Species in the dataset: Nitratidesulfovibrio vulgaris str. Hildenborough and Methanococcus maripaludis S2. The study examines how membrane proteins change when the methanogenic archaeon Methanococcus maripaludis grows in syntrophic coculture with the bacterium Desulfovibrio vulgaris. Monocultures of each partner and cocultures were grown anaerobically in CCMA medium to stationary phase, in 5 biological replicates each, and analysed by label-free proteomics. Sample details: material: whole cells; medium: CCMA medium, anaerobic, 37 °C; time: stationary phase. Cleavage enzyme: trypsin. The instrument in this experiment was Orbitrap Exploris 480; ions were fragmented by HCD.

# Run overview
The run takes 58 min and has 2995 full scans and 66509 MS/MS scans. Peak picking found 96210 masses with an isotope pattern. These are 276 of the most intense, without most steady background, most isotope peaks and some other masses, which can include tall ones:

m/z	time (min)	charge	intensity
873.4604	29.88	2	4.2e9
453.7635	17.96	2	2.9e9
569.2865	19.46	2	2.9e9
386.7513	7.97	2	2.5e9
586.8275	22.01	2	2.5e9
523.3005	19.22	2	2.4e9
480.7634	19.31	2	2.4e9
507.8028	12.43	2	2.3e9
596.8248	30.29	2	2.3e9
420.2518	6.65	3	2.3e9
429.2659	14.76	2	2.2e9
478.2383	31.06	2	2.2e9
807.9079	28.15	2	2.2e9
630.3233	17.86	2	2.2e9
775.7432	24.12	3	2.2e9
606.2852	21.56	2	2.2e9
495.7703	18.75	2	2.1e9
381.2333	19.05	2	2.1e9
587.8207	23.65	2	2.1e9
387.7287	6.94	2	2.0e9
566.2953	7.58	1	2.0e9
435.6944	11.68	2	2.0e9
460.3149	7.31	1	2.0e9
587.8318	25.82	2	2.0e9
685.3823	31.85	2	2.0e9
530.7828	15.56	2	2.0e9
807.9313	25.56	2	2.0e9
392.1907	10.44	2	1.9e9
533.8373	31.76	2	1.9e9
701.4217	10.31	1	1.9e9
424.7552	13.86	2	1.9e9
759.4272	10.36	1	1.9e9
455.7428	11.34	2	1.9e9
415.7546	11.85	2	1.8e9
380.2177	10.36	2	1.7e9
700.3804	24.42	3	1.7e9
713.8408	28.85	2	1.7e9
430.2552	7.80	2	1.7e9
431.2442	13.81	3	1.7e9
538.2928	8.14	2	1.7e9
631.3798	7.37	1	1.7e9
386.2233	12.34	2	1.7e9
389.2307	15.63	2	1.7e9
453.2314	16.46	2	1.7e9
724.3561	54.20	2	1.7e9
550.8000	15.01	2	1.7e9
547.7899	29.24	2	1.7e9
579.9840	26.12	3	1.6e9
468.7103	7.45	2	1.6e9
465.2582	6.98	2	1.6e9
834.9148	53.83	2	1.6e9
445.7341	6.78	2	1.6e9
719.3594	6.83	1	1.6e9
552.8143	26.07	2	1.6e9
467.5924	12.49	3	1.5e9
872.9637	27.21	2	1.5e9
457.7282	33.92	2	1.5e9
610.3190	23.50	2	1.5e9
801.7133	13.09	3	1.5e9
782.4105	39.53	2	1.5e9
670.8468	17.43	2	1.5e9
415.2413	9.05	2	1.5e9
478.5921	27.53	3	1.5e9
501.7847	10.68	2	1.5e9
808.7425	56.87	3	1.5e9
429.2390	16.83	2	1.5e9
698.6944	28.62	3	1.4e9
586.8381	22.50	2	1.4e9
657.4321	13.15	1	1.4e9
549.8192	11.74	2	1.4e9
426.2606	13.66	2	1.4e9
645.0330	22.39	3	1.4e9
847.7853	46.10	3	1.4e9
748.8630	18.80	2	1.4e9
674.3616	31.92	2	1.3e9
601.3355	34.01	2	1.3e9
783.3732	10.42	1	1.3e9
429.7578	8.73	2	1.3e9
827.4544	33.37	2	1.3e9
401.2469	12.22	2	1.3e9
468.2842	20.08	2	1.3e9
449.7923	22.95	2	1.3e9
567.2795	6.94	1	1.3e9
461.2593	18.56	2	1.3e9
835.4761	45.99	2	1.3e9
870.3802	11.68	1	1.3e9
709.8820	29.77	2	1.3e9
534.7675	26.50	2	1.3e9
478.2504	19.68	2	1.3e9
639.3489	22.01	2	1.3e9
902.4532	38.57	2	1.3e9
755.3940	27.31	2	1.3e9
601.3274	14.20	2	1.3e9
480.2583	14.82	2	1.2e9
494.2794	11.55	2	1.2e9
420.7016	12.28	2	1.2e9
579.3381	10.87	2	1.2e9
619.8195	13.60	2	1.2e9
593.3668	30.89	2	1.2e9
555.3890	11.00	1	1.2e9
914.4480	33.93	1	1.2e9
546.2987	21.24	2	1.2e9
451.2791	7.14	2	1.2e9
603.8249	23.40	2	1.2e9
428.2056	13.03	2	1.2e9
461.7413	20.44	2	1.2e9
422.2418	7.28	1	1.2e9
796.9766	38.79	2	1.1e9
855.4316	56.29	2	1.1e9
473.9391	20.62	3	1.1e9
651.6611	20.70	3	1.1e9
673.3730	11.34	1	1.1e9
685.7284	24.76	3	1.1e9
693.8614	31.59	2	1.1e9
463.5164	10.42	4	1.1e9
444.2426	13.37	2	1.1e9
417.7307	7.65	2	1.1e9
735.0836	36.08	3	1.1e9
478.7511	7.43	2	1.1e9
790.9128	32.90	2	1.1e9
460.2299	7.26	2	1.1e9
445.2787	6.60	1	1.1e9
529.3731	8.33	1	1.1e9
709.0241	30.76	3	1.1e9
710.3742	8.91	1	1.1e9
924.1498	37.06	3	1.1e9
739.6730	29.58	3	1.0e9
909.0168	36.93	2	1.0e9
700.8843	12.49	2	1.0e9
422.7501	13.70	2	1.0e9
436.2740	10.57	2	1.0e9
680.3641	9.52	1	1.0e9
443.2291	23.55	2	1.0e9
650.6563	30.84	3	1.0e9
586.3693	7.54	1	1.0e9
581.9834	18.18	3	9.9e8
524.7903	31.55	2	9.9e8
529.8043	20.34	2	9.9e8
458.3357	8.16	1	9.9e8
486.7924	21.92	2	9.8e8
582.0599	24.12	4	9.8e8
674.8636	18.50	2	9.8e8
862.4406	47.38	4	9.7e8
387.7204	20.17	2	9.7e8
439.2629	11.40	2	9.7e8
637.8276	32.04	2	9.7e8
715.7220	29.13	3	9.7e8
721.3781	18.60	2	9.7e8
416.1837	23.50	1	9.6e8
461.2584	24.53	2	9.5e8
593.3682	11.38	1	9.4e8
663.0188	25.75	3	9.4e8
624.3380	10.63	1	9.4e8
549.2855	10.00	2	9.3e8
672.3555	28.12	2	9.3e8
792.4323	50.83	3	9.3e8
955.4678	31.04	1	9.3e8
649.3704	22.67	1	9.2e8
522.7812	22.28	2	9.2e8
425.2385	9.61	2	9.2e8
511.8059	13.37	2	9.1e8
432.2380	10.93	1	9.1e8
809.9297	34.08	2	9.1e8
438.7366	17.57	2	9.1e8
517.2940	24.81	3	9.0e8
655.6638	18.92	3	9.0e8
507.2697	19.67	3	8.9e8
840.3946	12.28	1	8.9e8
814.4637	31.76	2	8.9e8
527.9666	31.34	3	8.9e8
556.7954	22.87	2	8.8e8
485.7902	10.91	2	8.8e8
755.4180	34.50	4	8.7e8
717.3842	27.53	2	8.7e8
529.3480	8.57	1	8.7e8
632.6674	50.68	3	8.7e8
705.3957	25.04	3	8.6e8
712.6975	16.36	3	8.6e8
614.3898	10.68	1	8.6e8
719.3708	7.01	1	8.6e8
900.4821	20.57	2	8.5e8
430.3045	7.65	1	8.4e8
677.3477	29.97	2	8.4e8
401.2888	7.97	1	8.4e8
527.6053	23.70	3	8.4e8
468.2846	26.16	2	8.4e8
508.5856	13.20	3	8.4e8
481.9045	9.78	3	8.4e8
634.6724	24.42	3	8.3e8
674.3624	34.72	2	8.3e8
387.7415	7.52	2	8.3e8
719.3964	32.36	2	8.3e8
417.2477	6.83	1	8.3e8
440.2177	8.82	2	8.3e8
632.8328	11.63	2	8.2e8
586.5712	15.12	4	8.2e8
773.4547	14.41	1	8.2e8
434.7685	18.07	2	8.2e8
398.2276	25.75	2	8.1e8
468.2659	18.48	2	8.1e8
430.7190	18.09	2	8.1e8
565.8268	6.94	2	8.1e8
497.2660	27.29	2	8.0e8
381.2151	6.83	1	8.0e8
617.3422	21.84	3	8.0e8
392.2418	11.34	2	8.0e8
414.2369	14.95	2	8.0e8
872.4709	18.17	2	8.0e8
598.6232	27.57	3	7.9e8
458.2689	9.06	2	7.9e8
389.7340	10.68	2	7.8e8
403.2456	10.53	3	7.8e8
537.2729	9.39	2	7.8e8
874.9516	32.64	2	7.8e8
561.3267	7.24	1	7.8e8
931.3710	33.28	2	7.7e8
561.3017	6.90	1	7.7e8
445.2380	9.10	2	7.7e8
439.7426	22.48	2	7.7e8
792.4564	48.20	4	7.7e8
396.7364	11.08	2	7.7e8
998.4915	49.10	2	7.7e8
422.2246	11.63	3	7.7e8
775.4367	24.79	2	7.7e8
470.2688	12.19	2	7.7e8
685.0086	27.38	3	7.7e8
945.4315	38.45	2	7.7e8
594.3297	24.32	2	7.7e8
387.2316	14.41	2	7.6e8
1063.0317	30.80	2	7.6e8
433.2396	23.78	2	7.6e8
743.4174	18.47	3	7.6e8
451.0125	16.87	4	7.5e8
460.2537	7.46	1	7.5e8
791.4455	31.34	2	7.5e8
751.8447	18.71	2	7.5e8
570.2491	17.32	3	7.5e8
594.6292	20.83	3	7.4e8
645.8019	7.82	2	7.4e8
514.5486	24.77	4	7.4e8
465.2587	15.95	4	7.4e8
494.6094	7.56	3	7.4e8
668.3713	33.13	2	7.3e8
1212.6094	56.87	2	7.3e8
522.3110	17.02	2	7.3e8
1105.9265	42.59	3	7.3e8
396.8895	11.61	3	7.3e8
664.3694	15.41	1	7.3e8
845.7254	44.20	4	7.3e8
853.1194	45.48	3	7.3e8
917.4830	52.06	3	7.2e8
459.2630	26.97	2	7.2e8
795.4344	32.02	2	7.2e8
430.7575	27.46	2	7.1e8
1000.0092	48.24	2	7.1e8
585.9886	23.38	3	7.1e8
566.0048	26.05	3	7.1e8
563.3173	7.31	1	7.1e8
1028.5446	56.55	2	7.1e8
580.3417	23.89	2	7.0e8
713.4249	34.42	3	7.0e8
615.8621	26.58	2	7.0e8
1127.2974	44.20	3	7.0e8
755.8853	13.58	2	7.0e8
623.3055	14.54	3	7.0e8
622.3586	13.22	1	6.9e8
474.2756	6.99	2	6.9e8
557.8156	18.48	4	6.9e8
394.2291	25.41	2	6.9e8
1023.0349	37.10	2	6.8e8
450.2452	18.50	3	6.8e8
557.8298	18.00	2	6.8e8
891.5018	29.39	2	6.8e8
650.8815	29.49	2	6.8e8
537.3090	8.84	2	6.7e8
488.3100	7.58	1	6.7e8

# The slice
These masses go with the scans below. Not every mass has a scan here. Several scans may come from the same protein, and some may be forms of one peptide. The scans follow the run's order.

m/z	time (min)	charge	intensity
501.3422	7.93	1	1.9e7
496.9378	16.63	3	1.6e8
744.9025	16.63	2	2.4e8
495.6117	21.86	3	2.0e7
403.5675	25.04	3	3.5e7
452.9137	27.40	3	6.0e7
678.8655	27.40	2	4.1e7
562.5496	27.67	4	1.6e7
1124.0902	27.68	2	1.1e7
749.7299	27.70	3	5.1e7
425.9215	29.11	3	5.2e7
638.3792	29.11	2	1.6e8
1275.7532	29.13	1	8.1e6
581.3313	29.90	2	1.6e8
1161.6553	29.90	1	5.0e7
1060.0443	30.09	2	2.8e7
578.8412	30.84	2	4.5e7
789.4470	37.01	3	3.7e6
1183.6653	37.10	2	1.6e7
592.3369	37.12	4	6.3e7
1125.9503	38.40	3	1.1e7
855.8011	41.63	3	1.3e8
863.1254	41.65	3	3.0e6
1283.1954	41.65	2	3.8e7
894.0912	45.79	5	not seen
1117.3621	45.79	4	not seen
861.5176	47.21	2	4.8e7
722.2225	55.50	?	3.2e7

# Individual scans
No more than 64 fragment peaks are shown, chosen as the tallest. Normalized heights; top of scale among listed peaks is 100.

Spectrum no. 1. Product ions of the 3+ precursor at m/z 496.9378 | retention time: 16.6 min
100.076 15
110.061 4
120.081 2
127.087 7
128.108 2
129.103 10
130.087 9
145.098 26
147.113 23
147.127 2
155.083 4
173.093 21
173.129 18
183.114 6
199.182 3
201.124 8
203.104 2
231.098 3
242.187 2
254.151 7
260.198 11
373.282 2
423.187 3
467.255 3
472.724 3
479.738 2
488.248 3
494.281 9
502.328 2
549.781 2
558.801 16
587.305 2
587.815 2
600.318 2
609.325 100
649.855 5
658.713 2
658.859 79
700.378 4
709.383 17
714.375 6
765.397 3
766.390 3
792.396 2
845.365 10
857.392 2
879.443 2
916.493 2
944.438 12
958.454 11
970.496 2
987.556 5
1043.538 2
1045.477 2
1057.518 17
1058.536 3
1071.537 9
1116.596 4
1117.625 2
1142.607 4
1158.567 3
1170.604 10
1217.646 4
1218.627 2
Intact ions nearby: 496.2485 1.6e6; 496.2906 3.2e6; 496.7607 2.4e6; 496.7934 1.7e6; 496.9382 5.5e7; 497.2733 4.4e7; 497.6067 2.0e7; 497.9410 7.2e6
Likeliest peptide: ATVTEAEREEIIK
Assignment confidence: near certain, 99%
Source protein: Phosphate acetyltransferase (pta, Q726S7, Nitratidesulfovibrio vulgaris)
Annotation:
129.103	y1-H2O
130.087	y1-NH3
145.098	a2
147.113	y1
155.083	b2-H2O
173.093	b2
173.129	int(TV-CO)
183.114	int(TV-H2O)
201.124	int(TV)
203.104	int(TE-CO)
231.098	int(TE)
242.187	y2-H2O
254.151	b3-H2O
260.198	y2
373.282	y3
494.281	y8^2
502.328	y4
558.801	y9^2
600.318	y10-H2O^2
609.325	y10^2
649.855	y11-H2O^2
658.859	y11^2
700.378	y12-H2O^2
709.383	y12^2
987.556	y8
1116.596	y9
1217.646	y10

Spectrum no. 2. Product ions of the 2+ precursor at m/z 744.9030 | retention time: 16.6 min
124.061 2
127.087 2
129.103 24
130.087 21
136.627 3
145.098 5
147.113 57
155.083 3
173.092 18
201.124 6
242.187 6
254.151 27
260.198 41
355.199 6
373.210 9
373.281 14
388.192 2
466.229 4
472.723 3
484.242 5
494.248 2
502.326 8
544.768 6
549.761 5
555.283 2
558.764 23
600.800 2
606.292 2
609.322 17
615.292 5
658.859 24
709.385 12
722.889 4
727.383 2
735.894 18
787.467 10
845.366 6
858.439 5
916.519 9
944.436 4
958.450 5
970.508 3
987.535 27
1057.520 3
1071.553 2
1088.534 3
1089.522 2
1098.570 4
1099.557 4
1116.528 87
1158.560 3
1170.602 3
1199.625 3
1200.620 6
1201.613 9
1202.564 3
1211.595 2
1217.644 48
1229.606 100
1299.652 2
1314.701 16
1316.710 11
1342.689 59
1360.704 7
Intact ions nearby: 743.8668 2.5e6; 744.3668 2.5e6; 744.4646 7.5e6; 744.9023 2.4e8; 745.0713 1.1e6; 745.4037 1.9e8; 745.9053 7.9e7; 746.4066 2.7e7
The same neutral mass as scan 1, at another charge and at about the same time. Shared peaks include that scan's y1, y2, y3, y4, y10, y10^2, y11^2 and y12^2.
Likeliest peptide: ATVTEAEREEIIK
Assignment confidence: near certain, 99%
Source protein: Phosphate acetyltransferase (pta, Q726S7, Nitratidesulfovibrio vulgaris)
Annotation:
129.103	y1-H2O
130.087	y1-NH3
145.098	a2
147.113	y1
155.083	b2-H2O
173.092	b2
201.124	int(TV)
242.187	y2-H2O
254.151	b3-H2O
260.198	y2
355.199	b4-H2O
373.210	b4
373.281	y3
484.242	b5-H2O
494.248	b9^2
502.326	y4
549.761	b10-H2O^2
555.283	b6-H2O
558.764	b10^2
609.322	y10^2
658.859	y11^2
709.385	y12^2
735.894	parent-H2O^2
787.467	y6
858.439	b8
916.519	y7
1099.557	y9-NH3
1116.528	b10
1199.625	y10-H2O
1200.620	y10-NH3
1201.613	a11
1211.595	b11-H2O
1217.644	y10
1229.606	b11
1314.701	a12
1316.710	y11
1342.689	b12

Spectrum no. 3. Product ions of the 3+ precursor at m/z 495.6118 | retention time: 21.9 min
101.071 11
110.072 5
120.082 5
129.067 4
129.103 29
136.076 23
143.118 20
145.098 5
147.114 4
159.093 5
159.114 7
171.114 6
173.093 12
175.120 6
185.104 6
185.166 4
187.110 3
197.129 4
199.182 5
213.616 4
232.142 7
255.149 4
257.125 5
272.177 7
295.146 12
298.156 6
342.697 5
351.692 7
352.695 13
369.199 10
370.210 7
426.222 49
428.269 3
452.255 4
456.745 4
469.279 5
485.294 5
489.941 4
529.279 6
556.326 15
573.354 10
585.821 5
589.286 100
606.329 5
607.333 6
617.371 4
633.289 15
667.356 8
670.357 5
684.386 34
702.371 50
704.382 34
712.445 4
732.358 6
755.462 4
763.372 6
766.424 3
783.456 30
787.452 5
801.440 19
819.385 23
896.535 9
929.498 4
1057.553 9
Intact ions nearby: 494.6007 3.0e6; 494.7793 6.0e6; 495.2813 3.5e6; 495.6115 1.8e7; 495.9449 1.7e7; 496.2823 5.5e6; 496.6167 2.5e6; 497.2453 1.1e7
Likeliest peptide: KWLGAQVLYGHGR
Assignment confidence: near certain, 99%
Source protein: Phosphate acetyltransferase (pta, Q726S7, Nitratidesulfovibrio vulgaris)
Annotation:
101.071	immonium Q
110.072	immonium H
129.067	int(GA)
136.076	immonium Y
143.118	int(LG-CO)
159.093	immonium W
171.114	int(LG)
175.120	y1
185.104	y3^2
213.616	y4^2
232.142	y2
257.125	int(GAQ)
295.146	y5^2
298.156	b2-NH3
342.697	b6^2
351.692	y6^2
369.199	y3
370.210	int(LGAQ)
426.222	y4
428.269	b3
456.745	y8-NH3^2
485.294	b4
489.941	parent-NH3^3
529.279	y10^2
556.326	b5
585.821	y11^2
589.286	y5
667.356	b6-NH3
670.357	y12-NH3^2
684.386	b6
702.371	y6
755.462	a7
766.424	b7-NH3
783.456	b7
801.440	y7
896.535	b8
929.498	y8
1057.553	y10

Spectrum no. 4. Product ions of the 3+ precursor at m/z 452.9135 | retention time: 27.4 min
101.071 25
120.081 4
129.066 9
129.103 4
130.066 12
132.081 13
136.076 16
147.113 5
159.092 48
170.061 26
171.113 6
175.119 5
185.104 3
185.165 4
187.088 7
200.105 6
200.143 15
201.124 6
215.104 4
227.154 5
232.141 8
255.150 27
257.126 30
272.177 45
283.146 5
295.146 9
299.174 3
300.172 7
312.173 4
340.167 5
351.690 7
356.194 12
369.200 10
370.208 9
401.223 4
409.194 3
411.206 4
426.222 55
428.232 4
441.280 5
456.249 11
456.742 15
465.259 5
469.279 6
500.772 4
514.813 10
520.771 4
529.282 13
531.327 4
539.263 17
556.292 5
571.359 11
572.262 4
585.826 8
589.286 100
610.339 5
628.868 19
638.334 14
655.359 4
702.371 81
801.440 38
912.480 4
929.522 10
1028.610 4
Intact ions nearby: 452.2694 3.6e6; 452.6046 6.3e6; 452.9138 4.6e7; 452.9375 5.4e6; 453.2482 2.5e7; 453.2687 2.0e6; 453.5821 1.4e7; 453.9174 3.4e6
Against scan 3, the neutral mass is about 128.09 Da lighter. Shared peaks include scan 3's y4, y5, y5^2, y6, y6^2, y7, y10^2 and y11^2. Shifted by that mass: scan 3's b3 to 300.172 (b2 here), b5 to 428.232 (b4 here), b6 to 556.292 (b5 here), b7 to 655.359 (b6 here).
Likeliest peptide: WLGAQVLYGHGR
Assignment confidence: near certain, 99%
Source protein: Phosphate acetyltransferase (pta, Q726S7, Nitratidesulfovibrio vulgaris)
Annotation:
101.071	immonium Q
129.066	int(GA)
136.076	immonium Y
159.092	immonium W
171.113	int(LG)
175.119	y1
185.104	y3^2
200.105	int(AQ)
232.141	y2
257.126	int(GAQ)
272.177	a2
295.146	y5^2
299.174	int(AQV)
300.172	b2
351.690	y6^2
356.194	int(GAQV)
369.200	y3
370.208	int(LGAQ)
401.223	y7^2
409.194	y4-NH3
426.222	y4
428.232	b4
456.742	y8-NH3^2
465.259	y8^2
500.772	y9^2
520.771	y10-NH3^2
529.282	y10^2
539.263	b5-NH3
556.292	b5
572.262	y5-NH3
585.826	y11^2
589.286	y5
638.334	b6-NH3
655.359	b6
702.371	y6
801.440	y7
912.480	y8-NH3

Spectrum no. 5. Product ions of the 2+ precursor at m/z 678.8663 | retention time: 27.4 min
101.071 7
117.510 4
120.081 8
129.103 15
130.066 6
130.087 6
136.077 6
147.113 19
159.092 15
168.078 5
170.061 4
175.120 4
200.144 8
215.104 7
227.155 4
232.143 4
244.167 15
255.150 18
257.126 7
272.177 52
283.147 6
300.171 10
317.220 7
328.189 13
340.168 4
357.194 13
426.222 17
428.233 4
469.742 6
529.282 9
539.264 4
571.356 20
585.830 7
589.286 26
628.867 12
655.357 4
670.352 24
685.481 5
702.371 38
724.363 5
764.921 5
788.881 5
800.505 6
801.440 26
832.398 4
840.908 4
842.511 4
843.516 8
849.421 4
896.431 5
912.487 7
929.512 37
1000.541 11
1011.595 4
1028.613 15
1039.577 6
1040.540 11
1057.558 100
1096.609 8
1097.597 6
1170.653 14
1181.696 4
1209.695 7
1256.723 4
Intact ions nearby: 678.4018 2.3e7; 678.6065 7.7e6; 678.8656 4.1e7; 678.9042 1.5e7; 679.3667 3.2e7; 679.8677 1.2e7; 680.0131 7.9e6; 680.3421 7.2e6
Same neutral mass as scan 4, in a different charge state and at about the same time. Recurring here: scan 4's y1, y2, y4, y5, y6, y7, y10^2 and y11^2.
Likeliest peptide: WLGAQVLYGHGR
Assignment confidence: near certain, 99%
Source protein: Phosphate acetyltransferase (pta, Q726S7, Nitratidesulfovibrio vulgaris)
Annotation:
101.071	immonium Q
136.077	immonium Y
159.092	immonium W
175.120	y1
232.143	y2
257.126	int(GAQ)
272.177	a2
300.171	b2
357.194	b3
426.222	y4
428.233	b4
529.282	y10^2
539.264	b5-NH3
585.830	y11^2
589.286	y5
655.357	b6
670.352	parent-NH3^2
702.371	y6
801.440	y7
912.487	y8-NH3
929.512	y8
1000.541	y9
1040.540	y10-NH3
1057.558	y10
1170.653	y11
Further peaks fit a co-eluting peptide: VDIVEDRVLGLK/2 at m/z 678.40, with y1 147.113, b2 215.104, y3 317.220, b3 328.189, y7 800.505, y9 1028.613, b9 1039.577, b10 1096.609, b11 1209.695, y11 1256.723

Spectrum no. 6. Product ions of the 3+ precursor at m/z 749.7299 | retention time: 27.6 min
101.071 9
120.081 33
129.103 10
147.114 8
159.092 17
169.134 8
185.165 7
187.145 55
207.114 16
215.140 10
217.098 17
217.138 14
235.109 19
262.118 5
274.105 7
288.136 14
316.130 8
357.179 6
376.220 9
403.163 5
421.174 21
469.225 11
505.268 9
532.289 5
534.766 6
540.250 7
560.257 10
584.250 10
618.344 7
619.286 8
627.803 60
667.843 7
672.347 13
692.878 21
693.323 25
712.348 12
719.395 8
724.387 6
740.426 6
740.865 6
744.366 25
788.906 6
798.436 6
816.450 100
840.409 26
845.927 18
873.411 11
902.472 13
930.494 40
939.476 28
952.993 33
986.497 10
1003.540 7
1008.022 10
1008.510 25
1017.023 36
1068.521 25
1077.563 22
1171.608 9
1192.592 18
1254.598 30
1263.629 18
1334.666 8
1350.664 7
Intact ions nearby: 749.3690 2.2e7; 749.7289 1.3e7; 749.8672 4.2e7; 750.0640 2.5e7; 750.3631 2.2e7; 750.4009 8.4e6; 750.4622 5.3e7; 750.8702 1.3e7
Likeliest peptide: TIQTLNELYGKIEPDNDRK
Assignment confidence: near certain, 99%
Source protein: Phosphate acetyltransferase (pta, Q726S7, Nitratidesulfovibrio vulgaris)
Annotation:
101.071	immonium Q
129.103	y1-H2O
147.114	y1
187.145	a2
215.140	b2
357.179	int(LNE)
532.289	y4
667.843	y11^2
724.387	y12^2
744.366	y6
788.906	y13^2
845.927	y14^2
873.411	y7
902.472	y15^2
952.993	y16^2
986.497	y8
1008.022	y17-H2O^2
1008.510	y17-NH3^2
1017.023	y17^2
1171.608	y10
1334.666	y11
Further peaks fit a co-eluting peptide: LMWEVQKDMYR/2 at m/z 749.87, with y3 469.225, b4 560.257, y4 584.250, y5 712.348, y6 840.409, y7 939.476, y8 1068.521, y9 1254.598

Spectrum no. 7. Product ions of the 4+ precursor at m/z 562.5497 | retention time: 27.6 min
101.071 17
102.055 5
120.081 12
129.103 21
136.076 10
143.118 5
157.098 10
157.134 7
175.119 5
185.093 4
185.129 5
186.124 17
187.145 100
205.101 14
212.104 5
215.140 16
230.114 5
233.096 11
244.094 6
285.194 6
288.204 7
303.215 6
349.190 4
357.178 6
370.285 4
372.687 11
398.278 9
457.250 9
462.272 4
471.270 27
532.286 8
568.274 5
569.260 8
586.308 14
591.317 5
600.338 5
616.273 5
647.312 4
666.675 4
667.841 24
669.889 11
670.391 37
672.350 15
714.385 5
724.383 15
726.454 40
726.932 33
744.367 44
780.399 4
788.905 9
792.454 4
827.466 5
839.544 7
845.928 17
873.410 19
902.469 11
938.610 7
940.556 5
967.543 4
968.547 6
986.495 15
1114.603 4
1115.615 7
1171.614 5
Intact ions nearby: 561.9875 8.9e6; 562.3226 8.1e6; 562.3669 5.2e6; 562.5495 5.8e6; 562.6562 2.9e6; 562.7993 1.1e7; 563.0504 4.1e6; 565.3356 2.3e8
The same neutral mass as scan 6, at another charge and at about the same time. The peaks in common include that scan's y7, y8, y10, y11^2, y12^2, y13^2, y14^2 and y15^2.
Likeliest peptide: TIQTLNELYGKIEPDNDRK
Assignment confidence: near certain, 99%
Source protein: Phosphate acetyltransferase (pta, Q726S7, Nitratidesulfovibrio vulgaris)
Annotation:
101.071	immonium Q
102.055	immonium E
129.103	y1-H2O
136.076	immonium Y
187.145	a2
212.104	int(QT-H2O)
215.140	b2
230.114	int(QT)
244.094	int(NE)
303.215	y2
349.190	int(YGK)
357.178	int(LNE)
372.687	y6^2
462.272	int(LYGK)
532.286	y4
586.308	y10^2
647.312	y5
667.841	y11^2
724.383	y12^2
744.367	y6
780.399	y13-NH3^2
788.905	y13^2
845.928	y14^2
873.410	y7
902.469	y15^2
986.495	y8
1171.614	y10
Further peaks fit a co-eluting peptide: GKVIPIIDLR/2 at m/z 562.36, with y1 175.119, b2 186.124, b3 285.194, y2 288.204, b4 398.278, y6 726.454, y7 839.544, y8 938.610

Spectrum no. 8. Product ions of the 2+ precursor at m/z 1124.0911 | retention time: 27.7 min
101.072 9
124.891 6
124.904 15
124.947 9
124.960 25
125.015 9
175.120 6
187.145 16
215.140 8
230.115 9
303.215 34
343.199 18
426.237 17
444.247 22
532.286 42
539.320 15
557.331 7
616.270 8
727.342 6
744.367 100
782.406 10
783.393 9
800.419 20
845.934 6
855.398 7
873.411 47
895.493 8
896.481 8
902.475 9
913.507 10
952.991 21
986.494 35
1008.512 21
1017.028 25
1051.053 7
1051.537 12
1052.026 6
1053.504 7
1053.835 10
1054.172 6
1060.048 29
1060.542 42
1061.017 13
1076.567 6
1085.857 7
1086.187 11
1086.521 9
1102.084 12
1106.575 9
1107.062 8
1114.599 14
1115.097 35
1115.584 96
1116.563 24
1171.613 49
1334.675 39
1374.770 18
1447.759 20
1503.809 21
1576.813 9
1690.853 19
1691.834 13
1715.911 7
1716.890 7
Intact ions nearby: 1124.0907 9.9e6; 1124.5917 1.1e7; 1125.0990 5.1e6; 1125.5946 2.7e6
The same neutral mass as scan 6, in a different charge state and at about the same time. Shared peaks include that scan's y7, y8, y10, y11, y14^2, y15^2, y16^2 and y17^2.
Likeliest peptide: TIQTLNELYGKIEPDNDRK
Assignment confidence: near certain, 99%
Source protein: Phosphate acetyltransferase (pta, Q726S7, Nitratidesulfovibrio vulgaris)
Annotation:
101.072	immonium Q
187.145	a2
215.140	b2
230.115	int(QT)
303.215	y2
343.199	b3
426.237	b4-H2O
444.247	b4
532.286	y4
539.320	b5-H2O
557.331	b5
727.342	y6-NH3
744.367	y6
782.406	b7-H2O
783.393	b7-NH3
800.419	b7
845.934	y14^2
855.398	y7-H2O
873.411	y7
895.493	b8-H2O
896.481	b8-NH3
902.475	y15^2
913.507	b8
952.991	y16^2
986.494	y8
1008.512	y17-NH3^2
1017.028	y17^2
1076.567	b9
1114.599	y9
1115.097	parent-H2O^2
1115.584	parent-NH3^2
1116.563	b10-NH3
1171.613	y10
1334.675	y11
1374.770	b12
1447.759	y12
1503.809	b13
1576.813	y13
1690.853	y14
1715.911	b15

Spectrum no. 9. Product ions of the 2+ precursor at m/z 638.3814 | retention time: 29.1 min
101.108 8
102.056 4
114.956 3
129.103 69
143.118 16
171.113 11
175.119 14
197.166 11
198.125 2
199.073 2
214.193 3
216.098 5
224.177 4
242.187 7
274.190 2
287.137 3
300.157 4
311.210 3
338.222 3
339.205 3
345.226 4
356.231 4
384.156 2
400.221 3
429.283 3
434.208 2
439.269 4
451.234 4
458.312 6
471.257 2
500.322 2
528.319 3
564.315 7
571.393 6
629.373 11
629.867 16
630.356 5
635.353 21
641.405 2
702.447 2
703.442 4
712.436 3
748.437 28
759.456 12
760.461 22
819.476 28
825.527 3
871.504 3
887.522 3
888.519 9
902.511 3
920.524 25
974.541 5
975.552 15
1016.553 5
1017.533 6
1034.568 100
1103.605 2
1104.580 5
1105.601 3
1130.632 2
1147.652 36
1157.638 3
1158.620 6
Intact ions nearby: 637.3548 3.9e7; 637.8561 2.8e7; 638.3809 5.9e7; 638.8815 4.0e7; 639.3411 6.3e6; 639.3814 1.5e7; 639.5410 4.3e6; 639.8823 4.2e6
Likeliest peptide: KINTALALFER
Assignment confidence: near certain, 99%
Source protein: Phosphate acetyltransferase (pta, Q726S7, Nitratidesulfovibrio vulgaris)
Annotation:
101.108	a1
102.056	immonium E
175.119	y1
214.193	a2
216.098	int(NT)
224.177	b2-H2O
242.187	b2
287.137	y2-NH3
338.222	b3-H2O
339.205	b3-NH3
356.231	b3
400.221	int(INTA)
434.208	y3-NH3
439.269	b4-H2O
451.234	y3
500.322	a5
528.319	b5
564.315	y4
629.373	parent-H2O^2
629.867	parent-NH3^2
635.353	y5
641.405	b6
712.436	b7
748.437	y6
819.476	y7
825.527	b8
902.511	y8-H2O
920.524	y8
1016.553	y9-H2O
1017.533	y9-NH3
1034.568	y9
1130.632	y10-NH3
1147.652	y10
Further peaks fit a co-eluting peptide: GLESQGMILAVR/2 at m/z 637.35, with b2 171.113, y2 274.190, b3 300.157, y3 345.226, y4 458.312, y5 571.393, y7 759.456, y8 887.522

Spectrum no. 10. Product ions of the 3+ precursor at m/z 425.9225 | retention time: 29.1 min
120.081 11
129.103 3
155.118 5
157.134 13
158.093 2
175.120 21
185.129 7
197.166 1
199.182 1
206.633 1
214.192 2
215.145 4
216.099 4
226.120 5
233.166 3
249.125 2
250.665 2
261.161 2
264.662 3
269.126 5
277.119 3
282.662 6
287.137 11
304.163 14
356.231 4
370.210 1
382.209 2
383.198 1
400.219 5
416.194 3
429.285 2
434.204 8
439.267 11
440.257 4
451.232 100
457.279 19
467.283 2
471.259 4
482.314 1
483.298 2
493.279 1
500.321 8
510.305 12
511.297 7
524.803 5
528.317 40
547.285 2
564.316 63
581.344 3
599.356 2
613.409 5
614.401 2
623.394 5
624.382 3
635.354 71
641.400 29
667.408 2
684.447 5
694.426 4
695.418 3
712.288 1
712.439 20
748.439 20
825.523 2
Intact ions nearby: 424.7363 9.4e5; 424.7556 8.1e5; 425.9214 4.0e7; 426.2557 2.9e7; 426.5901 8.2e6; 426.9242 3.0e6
Same neutral mass as scan 9, at another charge and at about the same time. The peaks in common include that scan's b6, b7, b8, y1, y3, y4, y5 and y6.
Likeliest peptide: KINTALALFER
Assignment confidence: near certain, 99%
Source protein: Phosphate acetyltransferase (pta, Q726S7, Nitratidesulfovibrio vulgaris)
Annotation:
120.081	immonium F
157.134	int(AL-CO)
158.093	y1-NH3
175.120	y1
185.129	int(AL)
214.192	a2
216.099	int(NT)
226.120	y3^2
233.166	int(LF-CO)
249.125	int(FE-CO)
261.161	int(LF)
264.662	b5^2
277.119	int(FE)
282.662	y4^2
287.137	y2-NH3
304.163	y2
356.231	b3
400.219	int(INTA)
429.285	a4
434.204	y3-NH3
439.267	b4-H2O
451.232	y3
457.279	b4
500.321	a5
510.305	b5-H2O
528.317	b5
547.285	y4-NH3
564.316	y4
613.409	a6
623.394	b6-H2O
635.354	y5
641.400	b6
684.447	a7
694.426	b7-H2O
695.418	b7-NH3
712.439	b7
748.439	y6
825.523	b8

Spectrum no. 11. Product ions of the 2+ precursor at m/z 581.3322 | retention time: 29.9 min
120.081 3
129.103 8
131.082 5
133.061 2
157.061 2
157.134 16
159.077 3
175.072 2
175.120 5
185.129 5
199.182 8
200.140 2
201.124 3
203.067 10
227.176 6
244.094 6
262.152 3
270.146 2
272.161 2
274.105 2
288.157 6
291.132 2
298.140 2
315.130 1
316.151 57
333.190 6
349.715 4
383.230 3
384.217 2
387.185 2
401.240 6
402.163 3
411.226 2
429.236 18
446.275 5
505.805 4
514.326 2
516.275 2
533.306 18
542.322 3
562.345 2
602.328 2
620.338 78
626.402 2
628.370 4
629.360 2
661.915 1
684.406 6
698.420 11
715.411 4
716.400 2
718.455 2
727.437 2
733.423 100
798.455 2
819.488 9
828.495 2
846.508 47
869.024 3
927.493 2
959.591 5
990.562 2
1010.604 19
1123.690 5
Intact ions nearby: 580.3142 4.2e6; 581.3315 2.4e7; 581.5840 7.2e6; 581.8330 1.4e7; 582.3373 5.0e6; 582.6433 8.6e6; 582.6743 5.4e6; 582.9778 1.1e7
Likeliest peptide: SDIILSSLASR
Assignment confidence: near certain, 99%
Source protein: Phosphate acetyltransferase (pta, Q726S7, Nitratidesulfovibrio vulgaris)
Annotation:
131.082	int(AS-CO)
159.077	int(AS)
175.072	a2
175.120	y1
199.182	int(II-CO)
201.124	int(LS)
203.067	b2
227.176	int(II)
262.152	y2
288.157	a3
298.140	b3-H2O
316.151	b3
333.190	y3
401.240	a4
411.226	b4-H2O
429.236	b4
446.275	y4
514.326	a5
516.275	y5-NH3
533.306	y5
542.322	b5
602.328	y6-H2O
620.338	y6
715.411	y7-H2O
716.400	y7-NH3
733.423	y7
828.495	y8-H2O
846.508	y8
959.591	y9
Further peaks fit a co-eluting peptide: ALSADQVSDLAKLPSKPELLAR/4 at m/z 581.33, with b2 185.129, b3 272.161, y6 698.420, y9 1010.604, y10 1123.690

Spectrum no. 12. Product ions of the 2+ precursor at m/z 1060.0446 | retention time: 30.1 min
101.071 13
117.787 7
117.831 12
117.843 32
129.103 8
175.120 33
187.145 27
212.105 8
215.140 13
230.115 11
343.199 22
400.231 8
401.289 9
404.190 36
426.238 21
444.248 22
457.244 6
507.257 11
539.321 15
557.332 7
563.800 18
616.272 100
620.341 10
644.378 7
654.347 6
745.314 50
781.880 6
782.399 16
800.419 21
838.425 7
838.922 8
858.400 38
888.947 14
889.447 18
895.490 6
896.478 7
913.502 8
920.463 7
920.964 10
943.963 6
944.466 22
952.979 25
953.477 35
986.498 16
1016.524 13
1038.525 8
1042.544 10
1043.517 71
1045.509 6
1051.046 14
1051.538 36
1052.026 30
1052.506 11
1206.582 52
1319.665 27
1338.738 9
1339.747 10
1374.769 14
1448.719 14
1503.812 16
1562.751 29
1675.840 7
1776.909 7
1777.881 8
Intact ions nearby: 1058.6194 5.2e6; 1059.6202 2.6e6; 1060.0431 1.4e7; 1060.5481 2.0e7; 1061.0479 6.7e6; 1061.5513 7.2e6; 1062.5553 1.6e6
Compared with scan 8, the neutral mass is about 128.09 Da lighter. Recurring here: scan 8's b2, b3, b4, b5, b7, b8, b12 and b13. Moved by the same mass: that scan's y2 to 175.120 (y1 here), y4 to 404.190 (y3 here), y6 to 616.272 (y5 here), y7 to 745.314 (y6 here), y8 to 858.400 (y7 here).
Likeliest peptide: TIQTLNELYGKIEPDNDR
Assignment confidence: near certain, 99%
Source protein: Phosphate acetyltransferase (pta, Q726S7, Nitratidesulfovibrio vulgaris)
Annotation:
101.071	immonium Q
175.120	y1
187.145	a2
212.105	int(QT-H2O)
215.140	b2
230.115	int(QT)
343.199	b3
404.190	y3
426.238	b4-H2O
444.248	b4
457.244	int(QTLN)
539.321	b5-H2O
557.332	b5
616.272	y5
654.347	b6-NH3
745.314	y6
781.880	y13^2
800.419	b7
838.425	y14^2
838.922	y14^2 M+1
858.400	y7
888.947	y15^2
889.447	y15^2 M+1
895.490	b8-H2O
896.478	b8-NH3
913.502	b8
943.963	y16-H2O^2
944.466	y16-NH3^2
952.979	y16^2
953.477	y16^2 M+1
986.498	y8
1043.517	y9
1051.046	parent-H2O^2
1051.538	parent-NH3^2
1206.582	y10
1319.665	y11
1374.769	b12
1448.719	y12
1503.812	b13
1562.751	y13
1675.840	y14

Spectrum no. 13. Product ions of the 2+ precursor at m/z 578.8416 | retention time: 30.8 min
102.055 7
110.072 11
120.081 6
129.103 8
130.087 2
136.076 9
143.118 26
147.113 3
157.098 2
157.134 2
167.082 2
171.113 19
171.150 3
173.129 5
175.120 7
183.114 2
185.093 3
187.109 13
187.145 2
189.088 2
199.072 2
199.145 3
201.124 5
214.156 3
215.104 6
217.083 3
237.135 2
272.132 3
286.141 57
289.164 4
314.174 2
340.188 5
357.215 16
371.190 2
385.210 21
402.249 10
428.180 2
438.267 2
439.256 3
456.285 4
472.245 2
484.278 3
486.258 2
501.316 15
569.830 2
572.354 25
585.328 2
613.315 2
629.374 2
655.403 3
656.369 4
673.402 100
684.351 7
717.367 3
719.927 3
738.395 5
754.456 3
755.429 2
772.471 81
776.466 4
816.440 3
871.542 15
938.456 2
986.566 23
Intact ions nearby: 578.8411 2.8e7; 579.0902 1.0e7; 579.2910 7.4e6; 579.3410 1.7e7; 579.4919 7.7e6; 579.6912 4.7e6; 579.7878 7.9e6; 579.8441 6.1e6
Likeliest peptide: GLDVVTAVINR
Assignment confidence: near certain, 99%
Source protein: Phosphate acetyltransferase (pta, Q726S7, Nitratidesulfovibrio vulgaris)
Annotation:
143.118	a2
171.113	b2
171.150	int(VV-CO)
173.129	int(VT-CO)
175.120	y1
183.114	int(VT-H2O)
187.109	int(DV-CO)
199.145	int(VV)
201.124	int(VT)
215.104	int(DV)
286.141	b3
289.164	y2
314.174	int(DVV)
357.215	a4
385.210	b4
402.249	y3
456.285	a5
484.278	b5
501.316	y4
569.830	parent-H2O^2
572.354	y5
585.328	b6
656.369	b7
673.402	y6
754.456	y7-H2O
755.429	b8
772.471	y7
871.542	y8
986.566	y9

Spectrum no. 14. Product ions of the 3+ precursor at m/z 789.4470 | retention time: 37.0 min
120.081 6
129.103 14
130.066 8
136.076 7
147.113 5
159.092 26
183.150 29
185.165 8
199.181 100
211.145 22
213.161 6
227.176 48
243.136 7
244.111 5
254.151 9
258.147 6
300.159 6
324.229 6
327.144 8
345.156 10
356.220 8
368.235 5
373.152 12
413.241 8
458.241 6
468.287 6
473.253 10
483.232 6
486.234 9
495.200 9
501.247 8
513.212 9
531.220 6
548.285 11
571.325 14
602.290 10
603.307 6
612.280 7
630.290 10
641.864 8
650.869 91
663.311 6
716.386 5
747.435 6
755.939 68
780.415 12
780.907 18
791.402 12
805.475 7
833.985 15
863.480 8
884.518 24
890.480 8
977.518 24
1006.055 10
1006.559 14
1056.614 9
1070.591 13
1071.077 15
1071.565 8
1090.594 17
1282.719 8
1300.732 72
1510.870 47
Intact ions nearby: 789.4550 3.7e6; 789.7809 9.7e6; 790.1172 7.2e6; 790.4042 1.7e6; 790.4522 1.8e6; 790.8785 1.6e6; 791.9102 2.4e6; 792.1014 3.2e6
Likeliest peptide: LIEGWTGVPIPILSVKDHTYK
Assignment confidence: near certain, 99%
Source protein: Phosphate acetyltransferase (pta, Q726S7, Nitratidesulfovibrio vulgaris)
Annotation:
129.103	y1-H2O
136.076	immonium Y
147.113	y1
159.092	immonium W
183.150	int(PI-CO)
199.181	a2
211.145	int(PI)
227.176	b2
243.136	int(IE)
244.111	int(GW)
254.151	int(GVP)
258.147	int(TGV)
300.159	int(IEG)
324.229	int(IPI)
345.156	int(GWT)
356.220	b3
373.152	int(EGW)
413.241	b4
486.234	int(IEGW)
548.285	y4
641.864	y11-H2O^2
650.869	y11^2
663.311	y5
755.939	y13^2
791.402	y6
805.475	y14^2
833.985	y15^2
890.480	y7
977.518	y8
1006.055	y18^2
1006.559	y18^2 M+1
1090.594	y9
1282.719	y11-H2O
1300.732	y11
1510.870	y13

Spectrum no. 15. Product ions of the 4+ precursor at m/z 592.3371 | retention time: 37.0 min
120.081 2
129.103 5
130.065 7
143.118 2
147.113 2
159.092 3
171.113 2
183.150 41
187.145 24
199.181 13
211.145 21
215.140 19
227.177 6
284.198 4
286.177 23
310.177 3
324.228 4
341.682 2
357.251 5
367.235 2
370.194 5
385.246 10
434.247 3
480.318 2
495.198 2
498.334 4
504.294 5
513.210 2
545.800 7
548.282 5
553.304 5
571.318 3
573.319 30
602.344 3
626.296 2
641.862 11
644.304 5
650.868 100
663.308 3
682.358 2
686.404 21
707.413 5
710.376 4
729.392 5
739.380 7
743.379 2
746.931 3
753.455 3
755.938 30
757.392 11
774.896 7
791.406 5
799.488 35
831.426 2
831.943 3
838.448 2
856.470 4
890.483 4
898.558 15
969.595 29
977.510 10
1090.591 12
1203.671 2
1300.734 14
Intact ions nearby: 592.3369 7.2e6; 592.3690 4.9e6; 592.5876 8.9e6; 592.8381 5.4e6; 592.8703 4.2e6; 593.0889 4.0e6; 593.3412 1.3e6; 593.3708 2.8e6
The same neutral mass as scan 14, in a different charge state and at about the same time. The peaks in common include that scan's y5, y6, y7, y8, y9, y11, y11^2 and y13^2.
Likeliest peptide: LIEGWTGVPIPILSVKDHTYK
Assignment confidence: near certain, 99%
Source protein: Phosphate acetyltransferase (pta, Q726S7, Nitratidesulfovibrio vulgaris)
Annotation:
129.103	y1-H2O
147.113	y1
159.092	immonium W
183.150	int(PI-CO)
199.181	a2
211.145	int(PI)
227.177	b2
310.177	y2
324.228	int(IPI)
367.235	int(GVPI)
434.247	y11^3
504.294	y13^3
545.800	y9^2
548.282	y4
602.344	y10^2
641.862	y11-H2O^2
650.868	y11^2
663.308	y5
682.358	b6-H2O
707.413	y12^2
729.392	a7
739.380	b7-H2O
746.931	y13-H2O^2
755.938	y13^2
757.392	b7
791.406	y6
838.448	b8-H2O
856.470	b8
890.483	y7
977.510	y8
1090.591	y9
1203.671	y10
1300.734	y11
Further peaks fit a co-eluting peptide: TLAVILPAVMR/2 at m/z 592.37, with b2 215.140, b3 286.177, b4 385.246, b5 498.334, y5 573.319, y6 686.404, y7 799.488, y8 898.558, y9 969.595

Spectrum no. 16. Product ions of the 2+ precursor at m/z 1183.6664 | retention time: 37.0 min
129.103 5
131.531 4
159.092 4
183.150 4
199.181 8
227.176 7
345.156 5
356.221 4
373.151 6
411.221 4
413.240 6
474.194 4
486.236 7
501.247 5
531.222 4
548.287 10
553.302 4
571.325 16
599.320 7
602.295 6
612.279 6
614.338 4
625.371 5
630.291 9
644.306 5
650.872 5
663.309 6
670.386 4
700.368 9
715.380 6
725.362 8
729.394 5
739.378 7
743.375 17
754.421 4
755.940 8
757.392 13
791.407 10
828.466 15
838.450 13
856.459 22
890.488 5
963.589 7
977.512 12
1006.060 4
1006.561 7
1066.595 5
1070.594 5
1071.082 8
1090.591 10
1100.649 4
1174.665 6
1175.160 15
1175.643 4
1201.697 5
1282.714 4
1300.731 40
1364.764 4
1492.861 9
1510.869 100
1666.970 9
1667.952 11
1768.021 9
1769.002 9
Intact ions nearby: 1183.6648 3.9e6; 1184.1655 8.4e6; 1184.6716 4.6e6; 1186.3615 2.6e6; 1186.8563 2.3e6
The same neutral mass as scan 14, at another charge and at about the same time. Shared peaks include that scan's y7, y8, y9, y11, y11^2, y13, y13^2 and y18^2.
Likeliest peptide: LIEGWTGVPIPILSVKDHTYK
Assignment confidence: near certain, 99%
Source protein: Phosphate acetyltransferase (pta, Q726S7, Nitratidesulfovibrio vulgaris)
Annotation:
129.103	y1-H2O
159.092	immonium W
199.181	a2
227.176	b2
345.156	int(GWT)
356.221	b3
373.151	int(EGW)
411.221	y3
413.240	b4
486.236	int(IEGW)
548.287	y4
571.325	a5
599.320	b5
650.872	y11^2
663.309	y5
700.368	b6
729.394	a7
739.378	b7-H2O
755.940	y13^2
757.392	b7
791.407	y6
828.466	a8
838.450	b8-H2O
856.459	b8
890.488	y7
977.512	y8
1006.060	y18^2
1006.561	y18^2 M+1
1066.595	b10
1070.594	y19^2
1090.591	y9
1174.665	parent-H2O^2
1175.160	parent-NH3^2
1282.714	y11-H2O
1300.731	y11
1492.861	y13-H2O
1510.869	y13
1666.970	y15
1768.021	y16

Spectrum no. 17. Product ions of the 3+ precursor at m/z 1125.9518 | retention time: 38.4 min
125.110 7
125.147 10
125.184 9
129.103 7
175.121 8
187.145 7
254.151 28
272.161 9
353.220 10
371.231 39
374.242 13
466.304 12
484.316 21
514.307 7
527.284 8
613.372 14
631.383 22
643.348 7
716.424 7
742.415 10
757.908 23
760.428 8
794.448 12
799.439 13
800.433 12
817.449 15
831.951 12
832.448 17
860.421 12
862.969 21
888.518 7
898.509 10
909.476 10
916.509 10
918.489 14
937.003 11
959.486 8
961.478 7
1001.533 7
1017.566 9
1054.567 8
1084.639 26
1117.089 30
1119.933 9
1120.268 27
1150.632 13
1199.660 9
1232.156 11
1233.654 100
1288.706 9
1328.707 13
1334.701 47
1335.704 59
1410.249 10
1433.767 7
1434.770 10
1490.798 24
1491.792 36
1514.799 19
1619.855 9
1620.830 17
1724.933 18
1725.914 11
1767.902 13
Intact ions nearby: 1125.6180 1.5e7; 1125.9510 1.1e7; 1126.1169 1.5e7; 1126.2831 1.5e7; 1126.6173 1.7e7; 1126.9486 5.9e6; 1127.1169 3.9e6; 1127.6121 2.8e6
Against scan 7, this peptide measures about 1128.66 Da heavier. Moved by the same mass, divided by the ion's charge: scan 7's y6^2 to 937.003 (y16^2 here), y10^2 to 1150.632 (y20^2 here), y11^2 to 1232.156 (y21^2 here), y12^2 to 1288.706 (y22^2 here), y14^2 to 1410.249 (y24^2 here).
Likeliest peptide: TIQTLNELYGKIEPDNDRKINTALALFER
Assignment confidence: very likely, 90%
Source protein: Phosphate acetyltransferase (pta, Q726S7, Nitratidesulfovibrio vulgaris)
Annotation:
175.121	y1
187.145	a2
716.424	y12^2
937.003	y16^2
1001.533	y17^2
1054.567	y27^3
1119.933	parent-H2O^3
1120.268	parent-NH3^3
1150.632	y20^2
1232.156	y21^2
1288.706	y22^2
1410.249	y24^2
Further peaks fit a co-eluting peptide: ATVVLFEGVTPGAVDYSAVVQK/2 at m/z 1125.61, with b3 272.161, b4 371.231, y3 374.242, b5 484.316, b6 631.383, b7 760.428, y7 794.448, b8 817.449, y8 909.476, b10 1017.566, y12 1233.654, y13 1334.701, y14 1433.767, y15 1490.798, b16 1619.855

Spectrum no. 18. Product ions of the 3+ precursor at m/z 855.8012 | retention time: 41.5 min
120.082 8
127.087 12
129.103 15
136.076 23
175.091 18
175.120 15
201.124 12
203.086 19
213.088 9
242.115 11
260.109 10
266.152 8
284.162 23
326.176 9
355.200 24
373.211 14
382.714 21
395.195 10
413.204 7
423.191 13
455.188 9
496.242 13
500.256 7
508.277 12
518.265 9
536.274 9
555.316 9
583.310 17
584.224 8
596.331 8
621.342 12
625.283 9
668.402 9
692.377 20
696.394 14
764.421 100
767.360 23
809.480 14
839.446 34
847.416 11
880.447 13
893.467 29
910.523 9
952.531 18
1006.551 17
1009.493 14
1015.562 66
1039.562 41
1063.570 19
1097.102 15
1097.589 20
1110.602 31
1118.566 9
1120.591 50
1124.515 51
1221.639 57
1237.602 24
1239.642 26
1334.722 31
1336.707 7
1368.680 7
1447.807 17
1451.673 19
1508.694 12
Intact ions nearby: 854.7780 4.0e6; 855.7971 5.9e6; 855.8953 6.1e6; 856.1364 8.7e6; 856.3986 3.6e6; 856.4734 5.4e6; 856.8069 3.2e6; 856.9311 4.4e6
Likeliest peptide: LSTAYPDISGLLLTGGLEPAANVHR
Assignment confidence: near certain, 99%
Source protein: Phosphate acetyltransferase (pta, Q726S7, Nitratidesulfovibrio vulgaris)
Annotation:
136.076	immonium Y
175.120	y1
201.124	b2
213.088	int(PD)
284.162	b3-H2O
355.200	b4-H2O
373.211	b4
382.714	y7^2
413.204	int(PDIS)
423.191	int(STAY)
508.277	a5
518.265	b5-H2O
536.274	b5
583.310	int(PDISGL)
596.331	y5
764.421	y7
893.467	y8
1006.551	y9
1015.562	y20^2
1063.570	y10
1097.102	y21^2
1120.591	y11
1221.639	y12
1334.722	y13
1447.807	y14

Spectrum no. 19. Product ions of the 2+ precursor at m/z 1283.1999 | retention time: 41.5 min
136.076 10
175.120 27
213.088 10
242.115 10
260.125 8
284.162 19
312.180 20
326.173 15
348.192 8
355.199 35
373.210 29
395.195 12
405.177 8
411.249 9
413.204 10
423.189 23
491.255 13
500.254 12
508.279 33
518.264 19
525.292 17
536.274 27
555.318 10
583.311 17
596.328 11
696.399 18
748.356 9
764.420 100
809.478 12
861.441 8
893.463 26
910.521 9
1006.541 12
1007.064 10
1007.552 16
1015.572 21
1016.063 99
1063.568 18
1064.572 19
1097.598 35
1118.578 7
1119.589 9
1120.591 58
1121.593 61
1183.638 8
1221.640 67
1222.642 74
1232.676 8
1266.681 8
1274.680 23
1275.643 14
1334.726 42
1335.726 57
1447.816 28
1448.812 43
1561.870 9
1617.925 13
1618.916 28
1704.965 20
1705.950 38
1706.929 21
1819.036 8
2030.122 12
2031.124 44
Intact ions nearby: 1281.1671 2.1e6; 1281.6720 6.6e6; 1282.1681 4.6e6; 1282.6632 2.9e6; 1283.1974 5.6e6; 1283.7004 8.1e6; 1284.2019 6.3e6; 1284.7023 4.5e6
Same neutral mass as scan 18, in a different charge state and at about the same time. The peaks in common include scan 18's y7, y8, y9, y10, y11, y12, y13 and y14.
Likeliest peptide: LSTAYPDISGLLLTGGLEPAANVHR
Assignment confidence: near certain, 99%
Source protein: Phosphate acetyltransferase (pta, Q726S7, Nitratidesulfovibrio vulgaris)
Annotation:
136.076	immonium Y
175.120	y1
213.088	int(PD)
242.115	int(STA-H2O)
260.125	int(STA)
284.162	b3-H2O
312.180	y2
326.173	int(PDI)
355.199	b4-H2O
373.210	b4
411.249	y3
413.204	int(PDIS)
423.189	int(STAY)
508.279	a5
518.264	b5-H2O
525.292	y4
536.274	b5
583.311	int(PDISGL)
596.328	y5
748.356	b7
764.420	y7
861.441	b8
893.463	y8
1006.541	y9
1063.568	y10
1064.572	y10 M+1
1118.578	b11
1119.589	b11 M+1
1120.591	y11
1121.593	y11 M+1
1221.640	y12
1222.642	y12 M+1
1274.680	parent-NH3^2
1334.726	y13
1335.726	y13 M+1
1447.816	y14
1448.812	y14 M+1
1617.925	y16
2030.122	y20

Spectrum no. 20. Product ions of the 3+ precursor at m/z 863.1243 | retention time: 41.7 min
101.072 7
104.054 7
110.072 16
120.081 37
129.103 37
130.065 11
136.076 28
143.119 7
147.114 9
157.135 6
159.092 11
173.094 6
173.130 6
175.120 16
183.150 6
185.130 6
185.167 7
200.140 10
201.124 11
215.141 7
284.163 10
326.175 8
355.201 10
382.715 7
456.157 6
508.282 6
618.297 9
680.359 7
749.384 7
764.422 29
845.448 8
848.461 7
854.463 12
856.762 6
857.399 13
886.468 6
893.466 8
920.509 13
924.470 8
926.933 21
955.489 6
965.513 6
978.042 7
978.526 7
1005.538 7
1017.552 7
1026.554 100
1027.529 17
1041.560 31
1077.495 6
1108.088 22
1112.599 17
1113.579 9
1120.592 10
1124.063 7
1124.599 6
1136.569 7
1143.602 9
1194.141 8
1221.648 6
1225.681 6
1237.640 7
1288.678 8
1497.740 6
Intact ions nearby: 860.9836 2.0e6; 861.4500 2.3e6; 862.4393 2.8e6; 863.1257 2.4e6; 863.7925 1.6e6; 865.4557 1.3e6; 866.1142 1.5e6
Likeliest peptide: LSTAYPDISGLLLTGGLEPAANVHR and a sodium ion in place of a proton (+21.982 Da), position not fixed by the fragments
Assignment confidence: toss-up, 40%
Source protein: Phosphate acetyltransferase (pta, Q726S7, Nitratidesulfovibrio vulgaris), if the peptide is right
Annotation:
110.072	immonium H
136.076	immonium Y
173.094	int(TA)
173.130	a2
175.120	y1
201.124	b2
215.141	int(LT)
284.163	b3-H2O
355.201	b4-H2O
382.715	y7^2
764.422	y7
893.466	y8
1017.552	y20-H2O^2
1026.554	y20^2
1108.088	y21^2
1120.592	y11
1143.602	y22^2
1194.141	y23^2
1221.648	y12
1237.640	y24^2

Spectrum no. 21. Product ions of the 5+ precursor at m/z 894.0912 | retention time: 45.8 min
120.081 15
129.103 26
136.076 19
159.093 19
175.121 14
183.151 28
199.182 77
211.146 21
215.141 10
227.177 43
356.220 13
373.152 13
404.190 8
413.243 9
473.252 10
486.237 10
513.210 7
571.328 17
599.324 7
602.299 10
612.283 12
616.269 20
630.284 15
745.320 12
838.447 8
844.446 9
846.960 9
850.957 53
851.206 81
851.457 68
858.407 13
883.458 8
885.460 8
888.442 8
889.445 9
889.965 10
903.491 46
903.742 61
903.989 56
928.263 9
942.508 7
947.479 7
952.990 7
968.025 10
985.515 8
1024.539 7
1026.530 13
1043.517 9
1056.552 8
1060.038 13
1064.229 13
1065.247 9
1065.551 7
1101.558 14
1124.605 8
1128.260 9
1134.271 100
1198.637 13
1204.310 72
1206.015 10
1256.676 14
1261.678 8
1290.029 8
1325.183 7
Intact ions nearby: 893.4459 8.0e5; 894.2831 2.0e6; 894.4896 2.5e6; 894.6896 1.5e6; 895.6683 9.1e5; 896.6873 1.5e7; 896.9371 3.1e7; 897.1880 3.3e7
Against scan 15, this peptide measures about 2100.10 Da heavier. Shared peaks include that scan's b2. Shifted by that mass, divided by the ion's charge: scan 15's y11^3 to 1134.271 (y29^3 here), y13^3 to 1204.310 (y31^3 here).
Likeliest peptide: LIEGWTGVPIPILSVKDHTYKTIQTLNELYGKIEPDNDR
Assignment confidence: very likely, 90%
Source protein: Phosphate acetyltransferase (pta, Q726S7, Nitratidesulfovibrio vulgaris)
Annotation:
136.076	immonium Y
159.093	immonium W
175.121	y1
199.182	a2
227.177	b2
356.220	b3
373.152	y6^2
404.190	y3
413.243	b4
486.237	int(IEGW)
571.328	a5
599.324	b5
616.269	y5
745.320	y6
838.447	b8-H2O
858.407	y7
883.458	y22^3
952.990	y16^2
1026.530	y26^3
1043.517	y9
1060.038	y18^2
1064.229	y27^3
1134.271	y29^3
1204.310	y31^3
1290.029	y34^3

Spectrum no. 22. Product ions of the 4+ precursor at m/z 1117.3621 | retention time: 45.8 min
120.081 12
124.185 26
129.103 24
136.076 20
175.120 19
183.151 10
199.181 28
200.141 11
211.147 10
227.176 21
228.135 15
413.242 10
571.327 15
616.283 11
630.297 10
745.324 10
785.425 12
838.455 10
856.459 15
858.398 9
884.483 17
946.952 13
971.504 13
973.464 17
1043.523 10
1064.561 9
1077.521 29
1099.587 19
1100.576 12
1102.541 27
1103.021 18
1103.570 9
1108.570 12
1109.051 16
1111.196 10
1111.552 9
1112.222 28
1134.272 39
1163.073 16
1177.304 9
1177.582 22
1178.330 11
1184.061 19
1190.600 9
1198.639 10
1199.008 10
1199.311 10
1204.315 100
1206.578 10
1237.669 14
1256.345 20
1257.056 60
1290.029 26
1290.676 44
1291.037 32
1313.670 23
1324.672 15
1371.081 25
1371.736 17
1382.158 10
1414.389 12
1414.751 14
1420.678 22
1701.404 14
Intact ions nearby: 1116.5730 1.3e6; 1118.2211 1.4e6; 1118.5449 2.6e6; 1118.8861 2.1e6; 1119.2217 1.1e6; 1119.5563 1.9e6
The same neutral mass as scan 21, in a different charge state and at about the same time. Shared peaks include scan 21's b4, y1, y6, y7, y9, y29^3, y31^3 and y34^3.
Likeliest peptide: LIEGWTGVPIPILSVKDHTYKTIQTLNELYGKIEPDNDR
Assignment confidence: very likely, 90%
Source protein: Phosphate acetyltransferase (pta, Q726S7, Nitratidesulfovibrio vulgaris)
Annotation:
136.076	immonium Y
175.120	y1
199.181	a2
227.176	b2
413.242	b4
745.324	y6
838.455	b8-H2O
856.459	b8
858.398	y7
1043.523	y9
1134.272	y29^3
1204.315	y31^3
1206.578	y10
1256.345	y33^3
1290.029	y34^3
1324.672	y22^2
1371.081	y36^3

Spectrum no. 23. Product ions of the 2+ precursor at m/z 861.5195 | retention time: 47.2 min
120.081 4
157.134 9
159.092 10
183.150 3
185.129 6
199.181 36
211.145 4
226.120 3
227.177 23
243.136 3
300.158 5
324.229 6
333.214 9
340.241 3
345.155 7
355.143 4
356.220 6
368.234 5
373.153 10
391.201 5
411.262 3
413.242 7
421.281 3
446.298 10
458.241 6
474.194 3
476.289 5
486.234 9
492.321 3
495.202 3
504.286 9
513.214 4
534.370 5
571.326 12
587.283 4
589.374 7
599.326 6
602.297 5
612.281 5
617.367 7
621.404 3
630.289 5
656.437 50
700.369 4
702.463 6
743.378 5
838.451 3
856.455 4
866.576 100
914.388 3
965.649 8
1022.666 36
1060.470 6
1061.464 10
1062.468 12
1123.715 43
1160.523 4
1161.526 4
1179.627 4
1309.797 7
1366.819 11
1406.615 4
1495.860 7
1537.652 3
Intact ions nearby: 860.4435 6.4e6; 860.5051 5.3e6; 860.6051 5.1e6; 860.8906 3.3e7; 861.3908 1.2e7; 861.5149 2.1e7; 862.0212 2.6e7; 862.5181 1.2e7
Relative to scan 16, this peptide measures about 644.29 Da lighter. Recurring here: that scan's b2, b3, b4, b5, b6 and b8. Shifted by that mass: that scan's y8 to 333.214 (y3 here), y9 to 446.298 (y4 here), y11 to 656.437 (y6 here), y13 to 866.576 (y8 here), y15 to 1022.666 (y10 here).
Likeliest peptide: LIEGWTGVPIPILSVK
Assignment confidence: near certain, 99%
Source protein: Phosphate acetyltransferase (pta, Q726S7, Nitratidesulfovibrio vulgaris)
Annotation:
159.092	immonium W
183.150	int(PI-CO)
199.181	a2
211.145	int(PI)
227.177	b2
243.136	int(IE)
300.158	int(IEG)
324.229	int(IPI)
333.214	y3
345.155	int(GWT)
355.143	int(EGW-H2O)
356.220	b3
373.153	int(EGW)
411.262	int(PILS)
413.242	b4
421.281	int(PIPI)
446.298	y4
486.234	int(IEGW)
534.370	int(PIPIL)
571.326	a5
599.326	b5
621.404	int(PIPILS)
656.437	y6
700.369	b6
838.451	b8-H2O
856.455	b8
866.576	y8
965.649	y9
1022.666	y10
1123.715	y11
1309.797	y12
1366.819	y13
1495.860	y14

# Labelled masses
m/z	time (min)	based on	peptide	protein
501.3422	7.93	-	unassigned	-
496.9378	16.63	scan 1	ATVTEAEREEIIK	pta
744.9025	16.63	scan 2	ATVTEAEREEIIK	pta
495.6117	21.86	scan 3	KWLGAQVLYGHGR	pta
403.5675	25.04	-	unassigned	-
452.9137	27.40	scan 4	WLGAQVLYGHGR	pta
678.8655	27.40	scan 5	WLGAQVLYGHGR	pta
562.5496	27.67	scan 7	TIQTLNELYGKIEPDNDRK	pta
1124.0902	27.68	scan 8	TIQTLNELYGKIEPDNDRK	pta
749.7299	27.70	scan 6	TIQTLNELYGKIEPDNDRK	pta
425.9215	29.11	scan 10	KINTALALFER	pta
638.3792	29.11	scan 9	KINTALALFER	pta
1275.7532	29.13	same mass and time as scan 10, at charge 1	KINTALALFER	pta
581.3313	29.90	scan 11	SDIILSSLASR	pta
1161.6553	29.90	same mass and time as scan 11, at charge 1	SDIILSSLASR	pta
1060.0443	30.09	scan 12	TIQTLNELYGKIEPDNDR	pta
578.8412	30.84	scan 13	GLDVVTAVINR	pta
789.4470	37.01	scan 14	LIEGWTGVPIPILSVKDHTYK	pta
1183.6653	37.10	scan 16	LIEGWTGVPIPILSVKDHTYK	pta
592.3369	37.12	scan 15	LIEGWTGVPIPILSVKDHTYK	pta
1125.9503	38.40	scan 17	TIQTLNELYGKIEPDNDRKINTALALFER	pta
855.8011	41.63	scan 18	LSTAYPDISGLLLTGGLEPAANVHR	pta
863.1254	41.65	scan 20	LSTAYPDISGLLLTGGLEPAANVHR with a sodium ion in place of a proton (+21.982 Da); the site is not settled (only a guess)	pta, if the peptide is right
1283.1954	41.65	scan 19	LSTAYPDISGLLLTGGLEPAANVHR	pta
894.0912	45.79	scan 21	LIEGWTGVPIPILSVKDHTYKTIQTLNELYGKIEPDNDR	pta
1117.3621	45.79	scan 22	LIEGWTGVPIPILSVKDHTYKTIQTLNELYGKIEPDNDR	pta
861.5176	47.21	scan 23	LIEGWTGVPIPILSVK	pta
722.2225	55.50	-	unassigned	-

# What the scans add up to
- Scans 1, 2, 3, 4, 5, 6, 7, 8, 9, 10, 11, 12, 13, 14, 15, 16, 17, 18, 19, 21, 22 and 23: 13 peptides of Phosphate acetyltransferase (pta, Q726S7, Nitratidesulfovibrio vulgaris). These scans cover residues 166-189, 222-234 and 269-354 of its 704 residues. Scan 20 may belong here too.